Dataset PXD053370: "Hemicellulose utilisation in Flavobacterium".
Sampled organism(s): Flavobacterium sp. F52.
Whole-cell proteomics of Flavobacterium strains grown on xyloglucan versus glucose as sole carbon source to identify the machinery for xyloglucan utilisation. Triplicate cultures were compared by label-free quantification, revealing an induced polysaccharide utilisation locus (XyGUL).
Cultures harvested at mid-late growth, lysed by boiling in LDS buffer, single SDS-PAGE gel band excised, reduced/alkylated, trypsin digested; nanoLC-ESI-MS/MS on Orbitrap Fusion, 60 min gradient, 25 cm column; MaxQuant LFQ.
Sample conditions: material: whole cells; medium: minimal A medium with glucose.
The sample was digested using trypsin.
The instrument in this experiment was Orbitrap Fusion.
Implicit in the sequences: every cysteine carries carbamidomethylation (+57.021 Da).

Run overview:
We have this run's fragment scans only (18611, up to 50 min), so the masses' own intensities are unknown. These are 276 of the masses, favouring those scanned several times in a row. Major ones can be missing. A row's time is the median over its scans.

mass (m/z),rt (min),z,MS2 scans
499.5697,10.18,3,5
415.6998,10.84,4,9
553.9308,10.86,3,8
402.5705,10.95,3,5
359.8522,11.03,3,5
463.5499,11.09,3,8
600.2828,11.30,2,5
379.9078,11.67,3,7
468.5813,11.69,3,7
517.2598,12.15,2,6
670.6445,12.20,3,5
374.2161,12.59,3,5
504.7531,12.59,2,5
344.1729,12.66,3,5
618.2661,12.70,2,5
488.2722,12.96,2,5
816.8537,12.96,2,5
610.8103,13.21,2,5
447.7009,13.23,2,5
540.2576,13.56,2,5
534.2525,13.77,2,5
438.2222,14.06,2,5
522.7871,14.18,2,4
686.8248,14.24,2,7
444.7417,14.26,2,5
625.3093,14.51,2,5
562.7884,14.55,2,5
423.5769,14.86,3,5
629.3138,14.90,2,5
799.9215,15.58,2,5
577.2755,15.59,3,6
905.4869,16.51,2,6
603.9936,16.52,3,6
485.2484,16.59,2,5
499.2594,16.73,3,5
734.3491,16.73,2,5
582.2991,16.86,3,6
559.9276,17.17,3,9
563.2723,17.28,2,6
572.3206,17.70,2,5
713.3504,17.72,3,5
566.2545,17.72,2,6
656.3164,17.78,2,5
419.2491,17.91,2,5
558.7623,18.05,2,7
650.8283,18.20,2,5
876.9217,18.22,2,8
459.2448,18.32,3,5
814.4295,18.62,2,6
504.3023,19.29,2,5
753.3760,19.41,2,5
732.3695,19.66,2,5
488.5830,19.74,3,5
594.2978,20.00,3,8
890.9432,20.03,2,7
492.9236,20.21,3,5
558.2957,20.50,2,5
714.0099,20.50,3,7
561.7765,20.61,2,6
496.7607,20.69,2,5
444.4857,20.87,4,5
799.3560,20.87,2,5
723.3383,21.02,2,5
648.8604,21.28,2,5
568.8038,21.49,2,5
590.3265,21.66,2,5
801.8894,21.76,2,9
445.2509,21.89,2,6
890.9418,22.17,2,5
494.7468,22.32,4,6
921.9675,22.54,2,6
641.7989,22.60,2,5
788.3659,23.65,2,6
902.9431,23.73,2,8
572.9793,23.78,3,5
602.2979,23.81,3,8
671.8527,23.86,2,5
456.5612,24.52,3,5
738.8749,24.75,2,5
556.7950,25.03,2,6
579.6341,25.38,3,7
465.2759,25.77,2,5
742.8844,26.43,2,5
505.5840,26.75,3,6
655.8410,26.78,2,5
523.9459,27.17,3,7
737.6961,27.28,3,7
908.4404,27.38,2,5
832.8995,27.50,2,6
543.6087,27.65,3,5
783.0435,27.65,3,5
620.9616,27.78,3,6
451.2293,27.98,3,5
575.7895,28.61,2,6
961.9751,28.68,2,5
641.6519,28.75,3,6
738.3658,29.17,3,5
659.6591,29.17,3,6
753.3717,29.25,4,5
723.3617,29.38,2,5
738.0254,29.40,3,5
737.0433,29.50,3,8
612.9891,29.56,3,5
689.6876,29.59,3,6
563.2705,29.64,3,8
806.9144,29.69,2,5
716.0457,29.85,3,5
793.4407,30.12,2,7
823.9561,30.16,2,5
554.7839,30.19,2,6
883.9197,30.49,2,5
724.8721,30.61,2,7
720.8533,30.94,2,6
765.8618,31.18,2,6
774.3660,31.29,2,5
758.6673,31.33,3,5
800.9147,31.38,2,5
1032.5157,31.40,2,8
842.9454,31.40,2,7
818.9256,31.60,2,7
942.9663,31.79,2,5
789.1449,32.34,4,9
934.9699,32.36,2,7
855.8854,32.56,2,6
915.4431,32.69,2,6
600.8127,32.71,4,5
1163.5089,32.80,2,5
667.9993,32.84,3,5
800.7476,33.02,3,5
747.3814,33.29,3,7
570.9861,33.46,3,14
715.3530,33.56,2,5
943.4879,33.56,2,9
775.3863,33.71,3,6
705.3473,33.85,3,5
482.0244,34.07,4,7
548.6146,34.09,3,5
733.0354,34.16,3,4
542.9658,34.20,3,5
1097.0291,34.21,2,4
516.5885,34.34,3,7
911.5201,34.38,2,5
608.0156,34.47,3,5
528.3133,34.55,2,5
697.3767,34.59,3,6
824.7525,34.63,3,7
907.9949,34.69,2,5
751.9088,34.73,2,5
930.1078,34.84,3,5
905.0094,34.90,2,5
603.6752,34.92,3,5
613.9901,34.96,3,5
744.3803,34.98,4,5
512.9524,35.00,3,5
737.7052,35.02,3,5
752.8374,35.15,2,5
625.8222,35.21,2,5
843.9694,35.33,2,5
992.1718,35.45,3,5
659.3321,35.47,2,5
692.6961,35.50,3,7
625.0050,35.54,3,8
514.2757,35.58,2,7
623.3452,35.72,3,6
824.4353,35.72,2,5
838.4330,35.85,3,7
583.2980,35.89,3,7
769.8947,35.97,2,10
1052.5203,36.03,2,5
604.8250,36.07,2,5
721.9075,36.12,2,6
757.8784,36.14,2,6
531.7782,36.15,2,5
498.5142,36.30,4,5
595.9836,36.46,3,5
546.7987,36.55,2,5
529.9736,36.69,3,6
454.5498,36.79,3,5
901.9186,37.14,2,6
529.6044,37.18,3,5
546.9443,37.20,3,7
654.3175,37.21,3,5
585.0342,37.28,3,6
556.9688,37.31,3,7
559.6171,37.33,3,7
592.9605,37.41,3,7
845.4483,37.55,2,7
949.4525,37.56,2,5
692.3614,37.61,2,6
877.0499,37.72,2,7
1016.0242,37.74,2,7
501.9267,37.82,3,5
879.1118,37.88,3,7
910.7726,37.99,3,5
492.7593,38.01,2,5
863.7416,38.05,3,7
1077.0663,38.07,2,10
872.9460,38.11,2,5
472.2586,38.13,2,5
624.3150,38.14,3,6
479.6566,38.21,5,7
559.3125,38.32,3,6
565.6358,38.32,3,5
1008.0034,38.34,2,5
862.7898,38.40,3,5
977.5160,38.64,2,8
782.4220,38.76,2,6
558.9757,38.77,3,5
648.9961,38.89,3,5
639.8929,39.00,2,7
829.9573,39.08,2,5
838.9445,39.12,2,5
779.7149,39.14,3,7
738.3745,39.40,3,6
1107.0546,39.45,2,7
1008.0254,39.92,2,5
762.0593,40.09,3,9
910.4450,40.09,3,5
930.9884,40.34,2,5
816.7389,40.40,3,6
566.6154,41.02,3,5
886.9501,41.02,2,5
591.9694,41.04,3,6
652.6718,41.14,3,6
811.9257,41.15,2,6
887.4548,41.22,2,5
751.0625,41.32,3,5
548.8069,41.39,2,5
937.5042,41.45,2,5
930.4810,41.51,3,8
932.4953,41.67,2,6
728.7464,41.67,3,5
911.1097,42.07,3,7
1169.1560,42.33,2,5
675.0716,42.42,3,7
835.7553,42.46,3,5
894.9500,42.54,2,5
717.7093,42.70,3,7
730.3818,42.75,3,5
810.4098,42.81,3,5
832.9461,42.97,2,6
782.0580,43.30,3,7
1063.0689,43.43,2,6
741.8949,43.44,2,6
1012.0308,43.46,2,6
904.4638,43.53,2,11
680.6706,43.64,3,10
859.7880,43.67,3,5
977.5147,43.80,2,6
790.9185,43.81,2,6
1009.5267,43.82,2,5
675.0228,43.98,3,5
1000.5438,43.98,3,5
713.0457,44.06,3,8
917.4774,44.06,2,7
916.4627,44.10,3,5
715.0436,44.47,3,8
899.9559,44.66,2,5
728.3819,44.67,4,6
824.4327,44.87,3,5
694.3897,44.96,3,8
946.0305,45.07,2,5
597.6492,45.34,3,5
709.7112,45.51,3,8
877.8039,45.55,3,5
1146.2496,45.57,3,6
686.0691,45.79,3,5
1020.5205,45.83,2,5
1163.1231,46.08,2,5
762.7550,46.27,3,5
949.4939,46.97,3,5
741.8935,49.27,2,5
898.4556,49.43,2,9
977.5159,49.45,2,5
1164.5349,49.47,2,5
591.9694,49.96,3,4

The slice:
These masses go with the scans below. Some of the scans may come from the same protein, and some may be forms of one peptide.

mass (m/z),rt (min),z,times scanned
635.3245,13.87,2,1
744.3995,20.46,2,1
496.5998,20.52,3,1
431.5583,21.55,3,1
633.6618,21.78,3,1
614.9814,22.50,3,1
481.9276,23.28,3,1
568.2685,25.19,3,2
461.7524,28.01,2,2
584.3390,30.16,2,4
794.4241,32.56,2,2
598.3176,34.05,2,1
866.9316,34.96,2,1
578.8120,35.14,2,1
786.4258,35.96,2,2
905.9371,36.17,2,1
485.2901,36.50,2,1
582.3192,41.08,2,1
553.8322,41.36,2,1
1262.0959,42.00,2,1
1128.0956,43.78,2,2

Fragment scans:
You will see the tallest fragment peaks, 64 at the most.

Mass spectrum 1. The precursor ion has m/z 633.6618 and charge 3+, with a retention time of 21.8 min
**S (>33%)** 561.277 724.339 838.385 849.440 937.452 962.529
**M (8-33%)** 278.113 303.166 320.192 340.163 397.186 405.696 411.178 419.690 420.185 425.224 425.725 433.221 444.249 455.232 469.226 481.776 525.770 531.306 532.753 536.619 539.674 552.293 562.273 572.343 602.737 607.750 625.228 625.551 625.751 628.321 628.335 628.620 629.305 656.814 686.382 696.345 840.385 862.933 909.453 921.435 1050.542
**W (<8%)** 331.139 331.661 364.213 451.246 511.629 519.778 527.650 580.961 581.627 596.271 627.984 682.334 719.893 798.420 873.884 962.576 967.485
First choice: RFEQYNVIYNKPAEK (99%)
What each peak is:
278.11	internal YN
411.18	b6-NH3(2+)
419.69	b6(2+)
425.22	y7(2+)
433.22	b3
444.25	y4
469.23	b7(2+)
481.78	y8(2+)
525.77	b8(2+)
531.31	y9(2+)
561.28	b4
572.34	y5
581.63	y14(3+)
627.98	precursor-NH3(3+)
628.32	precursor-NH3(3+) isotope
686.38	y6
696.35	a5
724.34	b5
798.42	y13(2+)
838.39	b6
849.44	y7
862.93	y14-H2O(2+)
909.45	a7
937.45	b7
962.53	y8
1050.54	b8

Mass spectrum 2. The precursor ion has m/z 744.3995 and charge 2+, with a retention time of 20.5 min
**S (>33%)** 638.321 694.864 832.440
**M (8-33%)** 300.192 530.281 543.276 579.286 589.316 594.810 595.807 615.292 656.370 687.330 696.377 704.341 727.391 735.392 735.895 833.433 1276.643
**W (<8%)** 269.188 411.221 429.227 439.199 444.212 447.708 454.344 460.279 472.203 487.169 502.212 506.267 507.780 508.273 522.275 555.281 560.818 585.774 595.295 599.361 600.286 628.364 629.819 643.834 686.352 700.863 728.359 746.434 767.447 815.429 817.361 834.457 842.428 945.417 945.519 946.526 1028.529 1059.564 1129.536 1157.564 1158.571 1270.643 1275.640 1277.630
First choice: VLSENIKDEELAK (99%)
What each peak is:
300.19	b3
411.22	b4-H2O
429.23	b4
460.28	y4
502.21	internal KDEE
530.28	y9(2+)
543.28	b5
579.29	b10(2+)
589.32	y5
594.81	y10(2+)
628.36	a6
629.82	y11-NH3(2+)
638.32	y11(2+)
656.37	b6
686.35	y12-NH3(2+)
694.86	y12(2+)
704.34	y6
735.39	precursor-H2O(2+)
735.90	precursor-NH3(2+)
832.44	y7
945.52	y8
946.53	y8 isotope
1028.53	b9
1059.56	y9
1157.56	b10
1158.57	b10 isotope
1270.64	b11
1275.64	y11

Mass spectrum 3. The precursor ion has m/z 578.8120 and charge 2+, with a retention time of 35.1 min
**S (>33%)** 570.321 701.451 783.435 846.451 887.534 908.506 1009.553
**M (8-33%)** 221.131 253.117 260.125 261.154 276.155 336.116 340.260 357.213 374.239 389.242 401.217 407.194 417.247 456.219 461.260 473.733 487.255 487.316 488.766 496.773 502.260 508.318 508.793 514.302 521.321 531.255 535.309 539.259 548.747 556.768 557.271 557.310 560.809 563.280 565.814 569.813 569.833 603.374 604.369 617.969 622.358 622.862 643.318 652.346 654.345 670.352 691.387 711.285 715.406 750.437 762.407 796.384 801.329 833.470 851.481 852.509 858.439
First choice: FTGTFTLIEK (99%)
What each peak is:
221.13	a2
260.13	internal TGT
276.16	y2
389.24	y3
407.19	b4
417.25	y7-H2O(2+)
496.77	y9-NH3(2+)
569.81	precursor-H2O(2+)
570.32	precursor-H2O(2+) isotope
603.37	y5
750.44	y6
833.47	y7-H2O
851.48	y7
908.51	y8
1009.55	y9

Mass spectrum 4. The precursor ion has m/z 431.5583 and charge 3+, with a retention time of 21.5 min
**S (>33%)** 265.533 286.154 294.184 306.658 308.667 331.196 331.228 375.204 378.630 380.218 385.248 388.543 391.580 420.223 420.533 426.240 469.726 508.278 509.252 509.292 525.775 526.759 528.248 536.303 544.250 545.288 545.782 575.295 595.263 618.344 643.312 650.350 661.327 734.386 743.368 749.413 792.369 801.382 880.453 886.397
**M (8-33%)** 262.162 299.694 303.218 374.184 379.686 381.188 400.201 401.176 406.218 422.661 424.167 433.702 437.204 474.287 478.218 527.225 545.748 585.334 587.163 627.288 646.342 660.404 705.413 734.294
First choice: KDHYVNELFK (99%)
What each peak is:
294.18	y2
381.19	b3
527.23	b4-NH3
536.30	y4
544.25	b4
643.31	b5
650.35	y5
749.41	y6
886.40	b7

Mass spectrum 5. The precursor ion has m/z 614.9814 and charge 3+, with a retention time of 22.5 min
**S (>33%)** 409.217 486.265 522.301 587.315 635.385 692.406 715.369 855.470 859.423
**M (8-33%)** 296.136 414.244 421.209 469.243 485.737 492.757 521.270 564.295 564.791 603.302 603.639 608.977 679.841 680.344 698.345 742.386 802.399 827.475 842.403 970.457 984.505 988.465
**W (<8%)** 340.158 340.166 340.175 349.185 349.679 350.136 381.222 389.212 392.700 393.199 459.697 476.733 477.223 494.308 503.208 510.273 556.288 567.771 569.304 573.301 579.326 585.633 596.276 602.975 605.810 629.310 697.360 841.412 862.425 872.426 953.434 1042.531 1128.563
First choice: ASHILIGYEGSQTPNQK (99%)
What each peak is:
296.14	b3
340.16	internal PNQ
349.19	y6-H2O(2+)
349.68	y6-NH3(2+)
350.14	internal GYE
381.22	a4
389.21	y3
392.70	y7-H2O(2+)
409.22	b4
421.21	y8-H2O(2+)
469.24	y4-NH3
486.27	y4
492.76	b9(2+)
494.31	a5
521.27	b10(2+)
522.30	b5
564.79	b11(2+)
569.30	y5-H2O
587.32	y5
608.98	precursor-H2O(3+)
635.39	b6
692.41	b7
697.36	y6-H2O
698.35	y6-NH3
715.37	y6
802.40	y7
827.48	a8
841.41	y8-H2O
842.40	y8-NH3
855.47	b8
859.42	y8
970.46	y9-H2O
984.51	b9
988.47	y9
1128.56	b11

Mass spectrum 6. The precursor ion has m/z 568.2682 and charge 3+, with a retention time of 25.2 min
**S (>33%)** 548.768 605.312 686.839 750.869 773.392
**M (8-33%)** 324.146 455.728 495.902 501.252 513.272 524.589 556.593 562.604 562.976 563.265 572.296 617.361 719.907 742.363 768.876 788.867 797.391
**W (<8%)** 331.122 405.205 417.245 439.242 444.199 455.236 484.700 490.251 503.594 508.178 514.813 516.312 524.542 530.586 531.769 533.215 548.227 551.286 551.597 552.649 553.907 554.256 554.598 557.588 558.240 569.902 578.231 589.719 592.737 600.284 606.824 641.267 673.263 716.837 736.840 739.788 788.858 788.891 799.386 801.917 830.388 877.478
First choice: DSQYLWHPYTQHK (99%)
What each peak is:
324.15	internal WH
331.12	b3
455.73	y7(2+)
513.27	y4
548.77	y8(2+)
605.31	y9(2+)
686.84	y10(2+)
742.36	y11-NH3(2+)
750.87	y11(2+)
773.39	y6

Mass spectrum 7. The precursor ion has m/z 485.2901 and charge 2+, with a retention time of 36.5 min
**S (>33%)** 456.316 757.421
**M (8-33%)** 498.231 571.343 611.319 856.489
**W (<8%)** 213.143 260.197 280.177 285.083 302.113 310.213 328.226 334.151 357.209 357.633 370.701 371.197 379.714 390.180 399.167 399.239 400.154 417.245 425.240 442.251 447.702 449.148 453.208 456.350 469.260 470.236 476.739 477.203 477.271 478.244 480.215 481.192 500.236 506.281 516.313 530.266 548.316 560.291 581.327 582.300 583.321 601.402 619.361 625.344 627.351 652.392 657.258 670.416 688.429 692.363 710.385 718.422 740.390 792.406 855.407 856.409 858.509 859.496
First choice: IVWDPVLK (99%)
What each peak is:
260.20	y2
302.11	internal WD
310.21	internal PVL
370.70	y6-NH3(2+)
399.17	internal WDP
399.24	b3
425.24	internal DPVL
456.32	y4
498.23	internal VWDP
571.34	y5
583.32	a5
611.32	b5
710.39	b6
740.39	y6-NH3
757.42	y6
856.49	y7

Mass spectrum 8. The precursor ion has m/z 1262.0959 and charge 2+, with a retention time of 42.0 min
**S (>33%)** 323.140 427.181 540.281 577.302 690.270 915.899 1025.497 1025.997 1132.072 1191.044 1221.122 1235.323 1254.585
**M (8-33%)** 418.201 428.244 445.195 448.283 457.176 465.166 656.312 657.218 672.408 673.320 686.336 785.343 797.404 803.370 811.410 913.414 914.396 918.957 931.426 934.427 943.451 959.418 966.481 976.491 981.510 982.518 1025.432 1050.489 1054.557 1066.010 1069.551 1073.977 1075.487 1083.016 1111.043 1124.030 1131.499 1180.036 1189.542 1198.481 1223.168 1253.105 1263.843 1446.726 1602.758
First choice: MNIDTDLQFAYTEGIRDYMVK (90%)
What each peak is:
457.18	b4-NH3
540.28	y4
690.27	b6
785.34	b7-H2O
803.37	b7
811.41	y6
913.41	b8-H2O
914.40	b8-NH3
931.43	b8
966.48	y16-NH3(2+)
981.51	y8
1025.50	y17(2+)
1073.98	b18(2+)
1083.02	y18(2+)
1131.50	b10-H2O
1180.04	b20-H2O(2+)
1253.11	precursor-H2O(2+)

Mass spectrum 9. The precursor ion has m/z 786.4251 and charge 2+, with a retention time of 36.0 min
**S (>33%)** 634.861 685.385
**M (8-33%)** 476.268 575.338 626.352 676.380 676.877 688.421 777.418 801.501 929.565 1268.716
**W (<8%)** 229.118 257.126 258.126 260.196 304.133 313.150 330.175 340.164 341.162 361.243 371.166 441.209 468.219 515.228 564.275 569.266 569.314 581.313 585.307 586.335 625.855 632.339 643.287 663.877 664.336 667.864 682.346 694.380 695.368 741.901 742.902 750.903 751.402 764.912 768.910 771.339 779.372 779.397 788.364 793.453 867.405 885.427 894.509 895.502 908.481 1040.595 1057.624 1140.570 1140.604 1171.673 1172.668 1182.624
First choice: AMTPNQQLLVDTIK (99%)
What each peak is:
260.20	y2
304.13	b3
313.15	internal TPN
361.24	y3
371.17	internal NQQ
441.21	internal TPNQ
468.22	internal PNQQ
476.27	y4
515.23	b5
575.34	y5
586.34	y10(2+)
625.86	y11-H2O(2+)
626.35	y11-NH3(2+)
634.86	y11(2+)
643.29	b6
676.38	y12-H2O(2+)
676.88	y12-NH3(2+)
685.39	y12(2+)
688.42	y6
741.90	y13-H2O(2+)
750.90	y13(2+)
751.40	y13(2+) isotope
771.34	b7
777.42	precursor-H2O(2+)
801.50	y7
867.41	b8-NH3
929.57	y8
1040.60	y9-NH3
1057.62	y9
1171.67	y10
1268.72	y11

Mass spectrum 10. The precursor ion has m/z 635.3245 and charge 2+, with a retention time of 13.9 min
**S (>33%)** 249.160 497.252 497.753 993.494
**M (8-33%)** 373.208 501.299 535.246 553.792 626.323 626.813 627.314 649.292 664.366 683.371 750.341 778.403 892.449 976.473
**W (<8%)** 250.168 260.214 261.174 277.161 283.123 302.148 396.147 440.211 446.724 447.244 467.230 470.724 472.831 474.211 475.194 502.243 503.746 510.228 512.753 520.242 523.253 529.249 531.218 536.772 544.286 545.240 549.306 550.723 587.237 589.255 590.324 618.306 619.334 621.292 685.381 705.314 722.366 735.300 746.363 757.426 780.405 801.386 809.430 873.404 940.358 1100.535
First choice: YITNNYKEPK (99%)
What each peak is:
249.16	a2
373.21	y3
446.72	y7(2+)
497.25	y8(2+)
497.75	y8(2+) isotope
501.30	y4
535.25	internal NYKE
553.79	y9(2+)
589.26	b5-NH3
626.32	precursor-H2O(2+)
626.81	precursor-NH3(2+)
627.31	precursor-NH3(2+) isotope
664.37	y5
778.40	y6
892.45	y7
976.47	y8-NH3
993.49	y8

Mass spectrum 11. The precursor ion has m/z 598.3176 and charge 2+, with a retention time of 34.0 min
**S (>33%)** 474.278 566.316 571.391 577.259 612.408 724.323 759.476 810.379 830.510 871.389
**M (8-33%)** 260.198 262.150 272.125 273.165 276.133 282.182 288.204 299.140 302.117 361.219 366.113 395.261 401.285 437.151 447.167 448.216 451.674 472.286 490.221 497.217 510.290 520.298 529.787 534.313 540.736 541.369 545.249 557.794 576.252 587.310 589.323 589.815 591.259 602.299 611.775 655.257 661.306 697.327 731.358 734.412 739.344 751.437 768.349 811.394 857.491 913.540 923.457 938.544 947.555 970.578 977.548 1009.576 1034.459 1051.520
First choice: M(+15.99)AM(+15.99)AFAPLAIK (90%)
What each peak is:
260.20	y2
282.18	internal APL
302.12	b3-CH4SO
366.11	b3
395.26	internal PLAI
437.15	b4
541.37	y5
566.32	precursor-CH4SO(2+)
591.26	b6-CH4SO
612.41	y6
655.26	b6
759.48	y7
830.51	y8
977.55	y9

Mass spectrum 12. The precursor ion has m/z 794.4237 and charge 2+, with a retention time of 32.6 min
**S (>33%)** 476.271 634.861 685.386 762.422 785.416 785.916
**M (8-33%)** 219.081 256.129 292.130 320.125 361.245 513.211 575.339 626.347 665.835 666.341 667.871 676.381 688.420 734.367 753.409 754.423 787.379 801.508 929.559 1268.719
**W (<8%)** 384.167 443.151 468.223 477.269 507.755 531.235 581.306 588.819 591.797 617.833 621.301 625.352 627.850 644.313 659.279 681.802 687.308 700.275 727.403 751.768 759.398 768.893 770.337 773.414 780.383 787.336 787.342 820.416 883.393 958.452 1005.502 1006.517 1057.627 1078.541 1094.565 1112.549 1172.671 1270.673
Relative to scan 9, this peptide measures about 16.00 Da heavier. Shared peaks include that scan's y5, y6, y7, y8, y9, y11, y11(2+) and y12(2+). Shifted by that mass: that scan's b3 to 320.13, b6 to 659.28, b7 to 787.34.
First choice: AM(+15.99)TPNQQLLVDTIK (99%)
What each peak is:
219.08	b2
256.13	b3-CH4SO
292.13	a3
320.13	b3
361.25	y3
468.22	internal PNQQ
476.27	y4
513.21	b5-H2O
575.34	y5
581.31	internal PNQQL
626.35	y11-NH3(2+)
634.86	y11(2+)
659.28	b6
676.38	y12-H2O(2+)
685.39	y12(2+)
688.42	y6
762.42	precursor-CH4SO(2+)
785.42	precursor-H2O(2+)
785.92	precursor-NH3(2+)
787.34	b7
801.51	y7
883.39	b8-NH3
929.56	y8
1057.63	y9
1094.57	b10-H2O
1268.72	y11

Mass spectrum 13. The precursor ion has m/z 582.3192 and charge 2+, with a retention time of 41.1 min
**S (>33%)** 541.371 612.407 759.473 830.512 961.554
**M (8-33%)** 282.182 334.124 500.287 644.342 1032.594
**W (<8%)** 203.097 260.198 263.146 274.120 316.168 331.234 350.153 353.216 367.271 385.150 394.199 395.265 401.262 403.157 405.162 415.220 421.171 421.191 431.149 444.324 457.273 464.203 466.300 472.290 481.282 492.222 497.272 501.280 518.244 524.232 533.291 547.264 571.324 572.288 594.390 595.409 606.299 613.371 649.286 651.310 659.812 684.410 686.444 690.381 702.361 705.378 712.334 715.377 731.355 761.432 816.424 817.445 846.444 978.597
Relative to scan 11, the neutral mass is about 32.00 Da lighter. Recurring here: scan 11's y2, y5, y6, y7 and y8. Moved by the same mass: that scan's b3 to 334.12, b4 to 405.16.
First choice: MAMAFAPLAIK (99%)
What each peak is:
260.20	y2
274.12	internal AMA
282.18	internal APL
316.17	internal FAP
331.23	y3
334.12	b3
350.15	internal MAF
353.22	internal APLA
395.27	internal PLAI
405.16	b4
421.19	internal AMAF
444.32	y4
481.28	y9(2+)
541.37	y5
612.41	y6
759.47	y7
830.51	y8
961.55	y9
1032.59	y10

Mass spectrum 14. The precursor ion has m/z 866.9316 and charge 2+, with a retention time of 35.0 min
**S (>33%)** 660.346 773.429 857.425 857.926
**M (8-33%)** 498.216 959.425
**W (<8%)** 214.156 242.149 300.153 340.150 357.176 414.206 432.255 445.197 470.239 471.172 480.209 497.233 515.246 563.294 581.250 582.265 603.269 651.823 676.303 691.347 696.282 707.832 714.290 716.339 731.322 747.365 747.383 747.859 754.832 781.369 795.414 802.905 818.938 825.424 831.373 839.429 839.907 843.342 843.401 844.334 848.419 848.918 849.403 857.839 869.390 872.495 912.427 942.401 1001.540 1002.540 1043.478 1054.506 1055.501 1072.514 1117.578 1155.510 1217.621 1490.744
First choice: unidentified
Part of the spectrum fits: QIDGTTDEVLPMGSLR (2+), giving b2 242.15, b3 357.18, y4 432.26, b5 515.25, y5 563.29, y6 660.35, b7 731.32, y7 773.43, b9 959.43, y9 1001.54, b10 1072.51, y11 1217.62

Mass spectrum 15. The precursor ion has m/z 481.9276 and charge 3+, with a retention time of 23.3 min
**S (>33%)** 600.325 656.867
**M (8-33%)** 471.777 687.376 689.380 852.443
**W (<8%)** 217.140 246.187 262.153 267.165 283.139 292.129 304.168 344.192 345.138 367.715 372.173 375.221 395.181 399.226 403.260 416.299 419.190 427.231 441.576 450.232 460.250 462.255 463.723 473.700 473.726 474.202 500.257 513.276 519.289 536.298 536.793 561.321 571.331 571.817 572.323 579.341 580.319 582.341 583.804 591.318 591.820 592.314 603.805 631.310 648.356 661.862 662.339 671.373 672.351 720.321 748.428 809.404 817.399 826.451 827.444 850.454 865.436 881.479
First choice: MLGAEVRPALSGSR (99%)
What each peak is:
217.14	a2
262.15	y2
344.19	y7(2+)
471.78	y9(2+)
519.29	y5
536.30	y10(2+)
571.82	y11(2+)
572.32	y6-H2O
591.32	y12-H2O(2+)
591.82	b12(2+)
600.33	y12(2+)
648.36	y13-NH3(2+)
656.87	y13(2+)
687.38	y7
826.45	y8-NH3

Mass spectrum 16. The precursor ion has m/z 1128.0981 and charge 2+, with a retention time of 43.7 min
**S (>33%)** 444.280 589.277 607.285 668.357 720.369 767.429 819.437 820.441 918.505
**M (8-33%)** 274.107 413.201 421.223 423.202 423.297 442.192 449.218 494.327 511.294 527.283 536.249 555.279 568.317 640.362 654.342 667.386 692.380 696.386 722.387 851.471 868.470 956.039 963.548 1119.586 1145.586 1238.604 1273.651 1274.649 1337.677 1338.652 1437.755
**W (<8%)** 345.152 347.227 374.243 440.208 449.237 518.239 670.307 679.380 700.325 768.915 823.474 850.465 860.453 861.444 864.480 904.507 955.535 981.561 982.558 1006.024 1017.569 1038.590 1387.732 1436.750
First choice: not identified
Part of the spectrum fits: ASDAPIIVTIGAGDLGEMVPSIK (2+), giving y3 347.23, b5 442.19, y4 444.28, b6 555.28, b7 668.36, b8 767.43, y8 860.45, b10 981.56, b11 1038.59, y11 1145.59, y13 1273.65

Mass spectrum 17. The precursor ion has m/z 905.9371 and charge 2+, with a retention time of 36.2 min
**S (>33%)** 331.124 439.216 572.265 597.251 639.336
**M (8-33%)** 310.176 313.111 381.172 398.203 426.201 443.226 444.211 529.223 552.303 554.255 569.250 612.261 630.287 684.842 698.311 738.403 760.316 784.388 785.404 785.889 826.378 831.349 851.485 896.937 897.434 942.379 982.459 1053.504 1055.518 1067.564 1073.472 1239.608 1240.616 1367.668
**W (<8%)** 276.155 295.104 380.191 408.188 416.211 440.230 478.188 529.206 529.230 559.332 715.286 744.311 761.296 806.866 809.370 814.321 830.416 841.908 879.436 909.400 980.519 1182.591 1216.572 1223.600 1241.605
First choice: ENSLQGDSELVSLYEK (99%)
What each peak is:
276.16	y2
313.11	b3-H2O
331.12	b3
416.21	a4
426.20	b4-H2O
439.22	y3
443.23	internal NSLQ
444.21	b4
552.30	y4
554.26	b5-H2O
572.27	b5
612.26	b6-NH3
639.34	y5
738.40	y6
744.31	b7
784.39	y14(2+)
814.32	b8-NH3
831.35	b8
851.49	y7
896.94	precursor-H2O(2+)
897.43	precursor-NH3(2+)
942.38	b9-H2O
980.52	y8
1067.56	y9
1073.47	b10
1182.59	y10
1239.61	y11
1240.62	y11 isotope
1367.67	y12

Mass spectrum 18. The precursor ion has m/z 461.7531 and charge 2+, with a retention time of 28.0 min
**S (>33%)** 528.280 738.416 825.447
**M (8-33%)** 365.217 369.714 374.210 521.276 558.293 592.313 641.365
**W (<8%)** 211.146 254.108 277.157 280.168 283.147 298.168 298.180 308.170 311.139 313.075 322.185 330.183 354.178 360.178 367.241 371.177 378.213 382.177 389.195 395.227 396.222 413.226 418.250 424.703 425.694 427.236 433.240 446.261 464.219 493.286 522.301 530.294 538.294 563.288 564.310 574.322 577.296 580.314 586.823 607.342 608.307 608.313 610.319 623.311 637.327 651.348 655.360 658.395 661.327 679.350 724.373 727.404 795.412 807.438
First choice: PSPLYFAK (99%)
What each peak is:
311.14	internal YF
365.22	y3
369.71	y6(2+)
382.18	internal YFA
395.23	b4
413.23	y7(2+)
521.28	internal PLYF
528.28	y4
530.29	a5
558.29	b5
592.31	internal PLYFA
641.37	y5
738.42	y6
807.44	y7-H2O
825.45	y7

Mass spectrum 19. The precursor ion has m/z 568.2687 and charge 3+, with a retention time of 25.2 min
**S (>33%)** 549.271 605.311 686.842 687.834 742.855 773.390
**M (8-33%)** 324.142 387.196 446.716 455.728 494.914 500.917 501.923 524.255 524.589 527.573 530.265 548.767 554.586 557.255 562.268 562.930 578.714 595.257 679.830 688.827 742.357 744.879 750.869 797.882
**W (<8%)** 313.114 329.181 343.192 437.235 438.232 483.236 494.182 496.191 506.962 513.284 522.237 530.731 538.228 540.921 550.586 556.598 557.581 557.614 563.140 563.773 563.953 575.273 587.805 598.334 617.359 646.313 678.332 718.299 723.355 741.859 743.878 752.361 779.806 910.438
Same precursor as scan 6 and at about the same time. Shared peaks include scan 6's y4, y6, y7(2+), y8(2+), y9(2+), y10(2+) and y11(2+).
First choice: DSQYLWHPYTQHK (99%)
What each peak is:
313.11	b3-H2O
387.20	y6(2+)
446.72	y7-H2O(2+)
455.73	y7(2+)
494.18	b4
500.92	y11(3+)
513.28	y4
548.77	y8(2+)
562.27	precursor-H2O(3+)
605.31	y9(2+)
678.33	y10-NH3(2+)
686.84	y10(2+)
741.86	y11-H2O(2+)
742.36	y11-NH3(2+)
742.86	y11-NH3(2+) isotope
750.87	y11(2+)
773.39	y6
910.44	y7

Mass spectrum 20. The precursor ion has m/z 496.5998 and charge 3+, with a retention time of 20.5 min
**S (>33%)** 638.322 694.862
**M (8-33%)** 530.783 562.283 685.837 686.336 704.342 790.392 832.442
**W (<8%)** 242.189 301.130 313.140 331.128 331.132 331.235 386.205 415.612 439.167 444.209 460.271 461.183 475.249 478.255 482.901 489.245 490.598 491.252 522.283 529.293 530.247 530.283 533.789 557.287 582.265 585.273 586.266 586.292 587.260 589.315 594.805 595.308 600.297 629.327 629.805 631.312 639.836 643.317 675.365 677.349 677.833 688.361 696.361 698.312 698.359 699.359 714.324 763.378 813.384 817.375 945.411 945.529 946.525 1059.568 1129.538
The same neutral mass as scan 2, at another charge and at about the same time. The peaks in common include scan 2's y6, y7, y8, y9, y9(2+), y10(2+), y11(2+) and y12(2+).
First choice: VLSENIKDEELAK (99%)
What each peak is:
331.24	y3
444.21	internal LSEN
460.27	y4
490.60	precursor-H2O(3+)
530.28	y9(2+)
586.29	y10-NH3(2+)
589.32	y5
594.81	y10(2+)
595.31	y10(2+) isotope
629.33	y11-H2O(2+)
629.81	y11-NH3(2+)
638.32	y11(2+)
686.34	y6-H2O
694.86	y12(2+)
704.34	y6
832.44	y7
945.53	y8
946.53	y8 isotope
1059.57	y9

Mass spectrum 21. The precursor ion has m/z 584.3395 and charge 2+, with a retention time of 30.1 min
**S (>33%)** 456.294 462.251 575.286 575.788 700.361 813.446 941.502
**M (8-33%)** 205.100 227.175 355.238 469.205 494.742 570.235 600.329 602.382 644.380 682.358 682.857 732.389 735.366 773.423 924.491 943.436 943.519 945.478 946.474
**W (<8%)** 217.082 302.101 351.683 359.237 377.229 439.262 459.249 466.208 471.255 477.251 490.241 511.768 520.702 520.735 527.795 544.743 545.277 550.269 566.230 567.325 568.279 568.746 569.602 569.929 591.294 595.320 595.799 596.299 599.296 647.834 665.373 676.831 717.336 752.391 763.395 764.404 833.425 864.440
First choice: IIQIDEPAIR (99%)
What each peak is:
227.18	b2
355.24	b3
359.24	y3
439.26	y4-NH3
456.29	y4
462.25	y8-H2O(2+)
471.26	y8(2+)
527.80	y9(2+)
567.33	y5-H2O
682.36	y6-H2O
700.36	y6
813.45	y7
941.50	y8

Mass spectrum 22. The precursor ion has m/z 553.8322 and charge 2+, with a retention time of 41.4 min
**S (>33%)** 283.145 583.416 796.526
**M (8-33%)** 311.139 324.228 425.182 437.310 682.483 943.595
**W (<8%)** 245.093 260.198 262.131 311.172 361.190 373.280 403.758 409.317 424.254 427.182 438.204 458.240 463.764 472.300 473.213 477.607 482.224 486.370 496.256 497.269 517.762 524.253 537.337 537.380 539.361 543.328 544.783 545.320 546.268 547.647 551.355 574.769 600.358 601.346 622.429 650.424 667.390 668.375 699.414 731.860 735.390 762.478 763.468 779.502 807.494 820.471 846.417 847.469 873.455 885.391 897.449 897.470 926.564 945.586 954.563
First choice: YFNVPILIK (99%)
What each peak is:
260.20	y2
283.15	a2
311.14	b2
311.17	internal NVP
324.23	internal PIL
373.28	y3
424.25	internal NVPI
425.18	b3
437.31	internal PILI
458.24	internal FNVP
472.30	y8(2+)
486.37	y4
496.26	a4
524.25	b4
545.32	precursor-NH3(2+)
583.42	y5
682.48	y6
779.50	y7-NH3
796.53	y7
847.47	b7
926.56	y8-NH3
943.60	y8

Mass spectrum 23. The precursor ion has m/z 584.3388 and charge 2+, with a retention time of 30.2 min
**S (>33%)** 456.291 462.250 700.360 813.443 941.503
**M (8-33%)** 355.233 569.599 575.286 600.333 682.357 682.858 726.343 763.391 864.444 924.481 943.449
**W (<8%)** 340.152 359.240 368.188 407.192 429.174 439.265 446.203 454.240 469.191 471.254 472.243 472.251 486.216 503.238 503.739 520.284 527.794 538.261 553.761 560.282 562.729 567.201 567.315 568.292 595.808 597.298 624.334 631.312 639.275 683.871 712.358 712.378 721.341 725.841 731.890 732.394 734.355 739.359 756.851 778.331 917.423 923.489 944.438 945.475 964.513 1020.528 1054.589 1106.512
The same precursor as scan 21 and at about the same time. Recurring here: that scan's b3, y3, y4, y6, y7, y8, y8(2+) and y9(2+).
First choice: IIQIDEPAIR (99%)
What each peak is:
355.23	b3
359.24	y3
439.27	y4-NH3
456.29	y4
462.25	y8-H2O(2+)
471.25	y8(2+)
486.22	internal QIDE
527.79	y9(2+)
700.36	y6
712.38	b6
813.44	y7
923.49	y8-H2O
924.48	y8-NH3
941.50	y8
1054.59	y9

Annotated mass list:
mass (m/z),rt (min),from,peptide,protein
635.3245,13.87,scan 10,YITNNYKEPK,-
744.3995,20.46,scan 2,VLSENIKDEELAK,a variant or close relative of tRNA--hydroxylase (A0A444W3Z5)
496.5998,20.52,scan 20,VLSENIKDEELAK,a variant or close relative of tRNA--hydroxylase (A0A444W3Z5)
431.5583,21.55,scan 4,KDHYVNELFK,tRNA--hydroxylase (A0A444W3Z5)
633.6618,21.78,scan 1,RFEQYNVIYNKPAEK,-
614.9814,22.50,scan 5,ASHILIGYEGSQTPNQK,-
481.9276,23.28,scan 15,MLGAEVRPALSGSR,trpB
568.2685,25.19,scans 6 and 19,DSQYLWHPYTQHK,-
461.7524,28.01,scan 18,PSPLYFAK,trpB
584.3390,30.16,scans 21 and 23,IIQIDEPAIR,metE
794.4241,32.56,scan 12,AM(+15.99)TPNQQLLVDTIK,-
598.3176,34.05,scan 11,M(+15.99)AM(+15.99)AFAPLAIK,aroA
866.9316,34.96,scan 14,unassigned,-
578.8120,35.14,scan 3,FTGTFTLIEK,-
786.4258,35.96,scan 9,AMTPNQQLLVDTIK,-
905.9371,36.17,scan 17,ENSLQGDSELVSLYEK,aroA
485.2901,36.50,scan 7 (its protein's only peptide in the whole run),IVWDPVLK,hydroxymethylpyrimidine kinase (A0AA94EXK7) (rests on one peptide)
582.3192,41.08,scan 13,MAMAFAPLAIK,aroA
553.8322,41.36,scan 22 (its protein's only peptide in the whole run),YFNVPILIK,OMP_b-brl_2 domain containing protein (A0A444W032) (rests on one peptide)
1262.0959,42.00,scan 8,MNIDTDLQFAYTEGIRDYMVK,-
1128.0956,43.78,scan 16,unassigned,-

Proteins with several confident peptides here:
- Scans 2, 4 and 20: 2 peptides of tRNA--hydroxylase (NU08_1144, A0A444W3Z5, Flavobacterium anhuiense) or of its close relatives.
- Scans 11, 13 and 17: 2 peptides of 3-phosphoshikimate 1-carboxyvinyltransferase (aroA, A0AAC9GI38, Flavobacterium anhuiense). These scans cover residues 243-258 and 367-377 of its 409 residues.
- Scans 15 and 18: 2 peptides of Tryptophan synthase beta chain (trpB, A0ABY0LUY4, Flavobacterium anhuiense). These scans cover residues 58-65 and 153-166 of its 393 residues.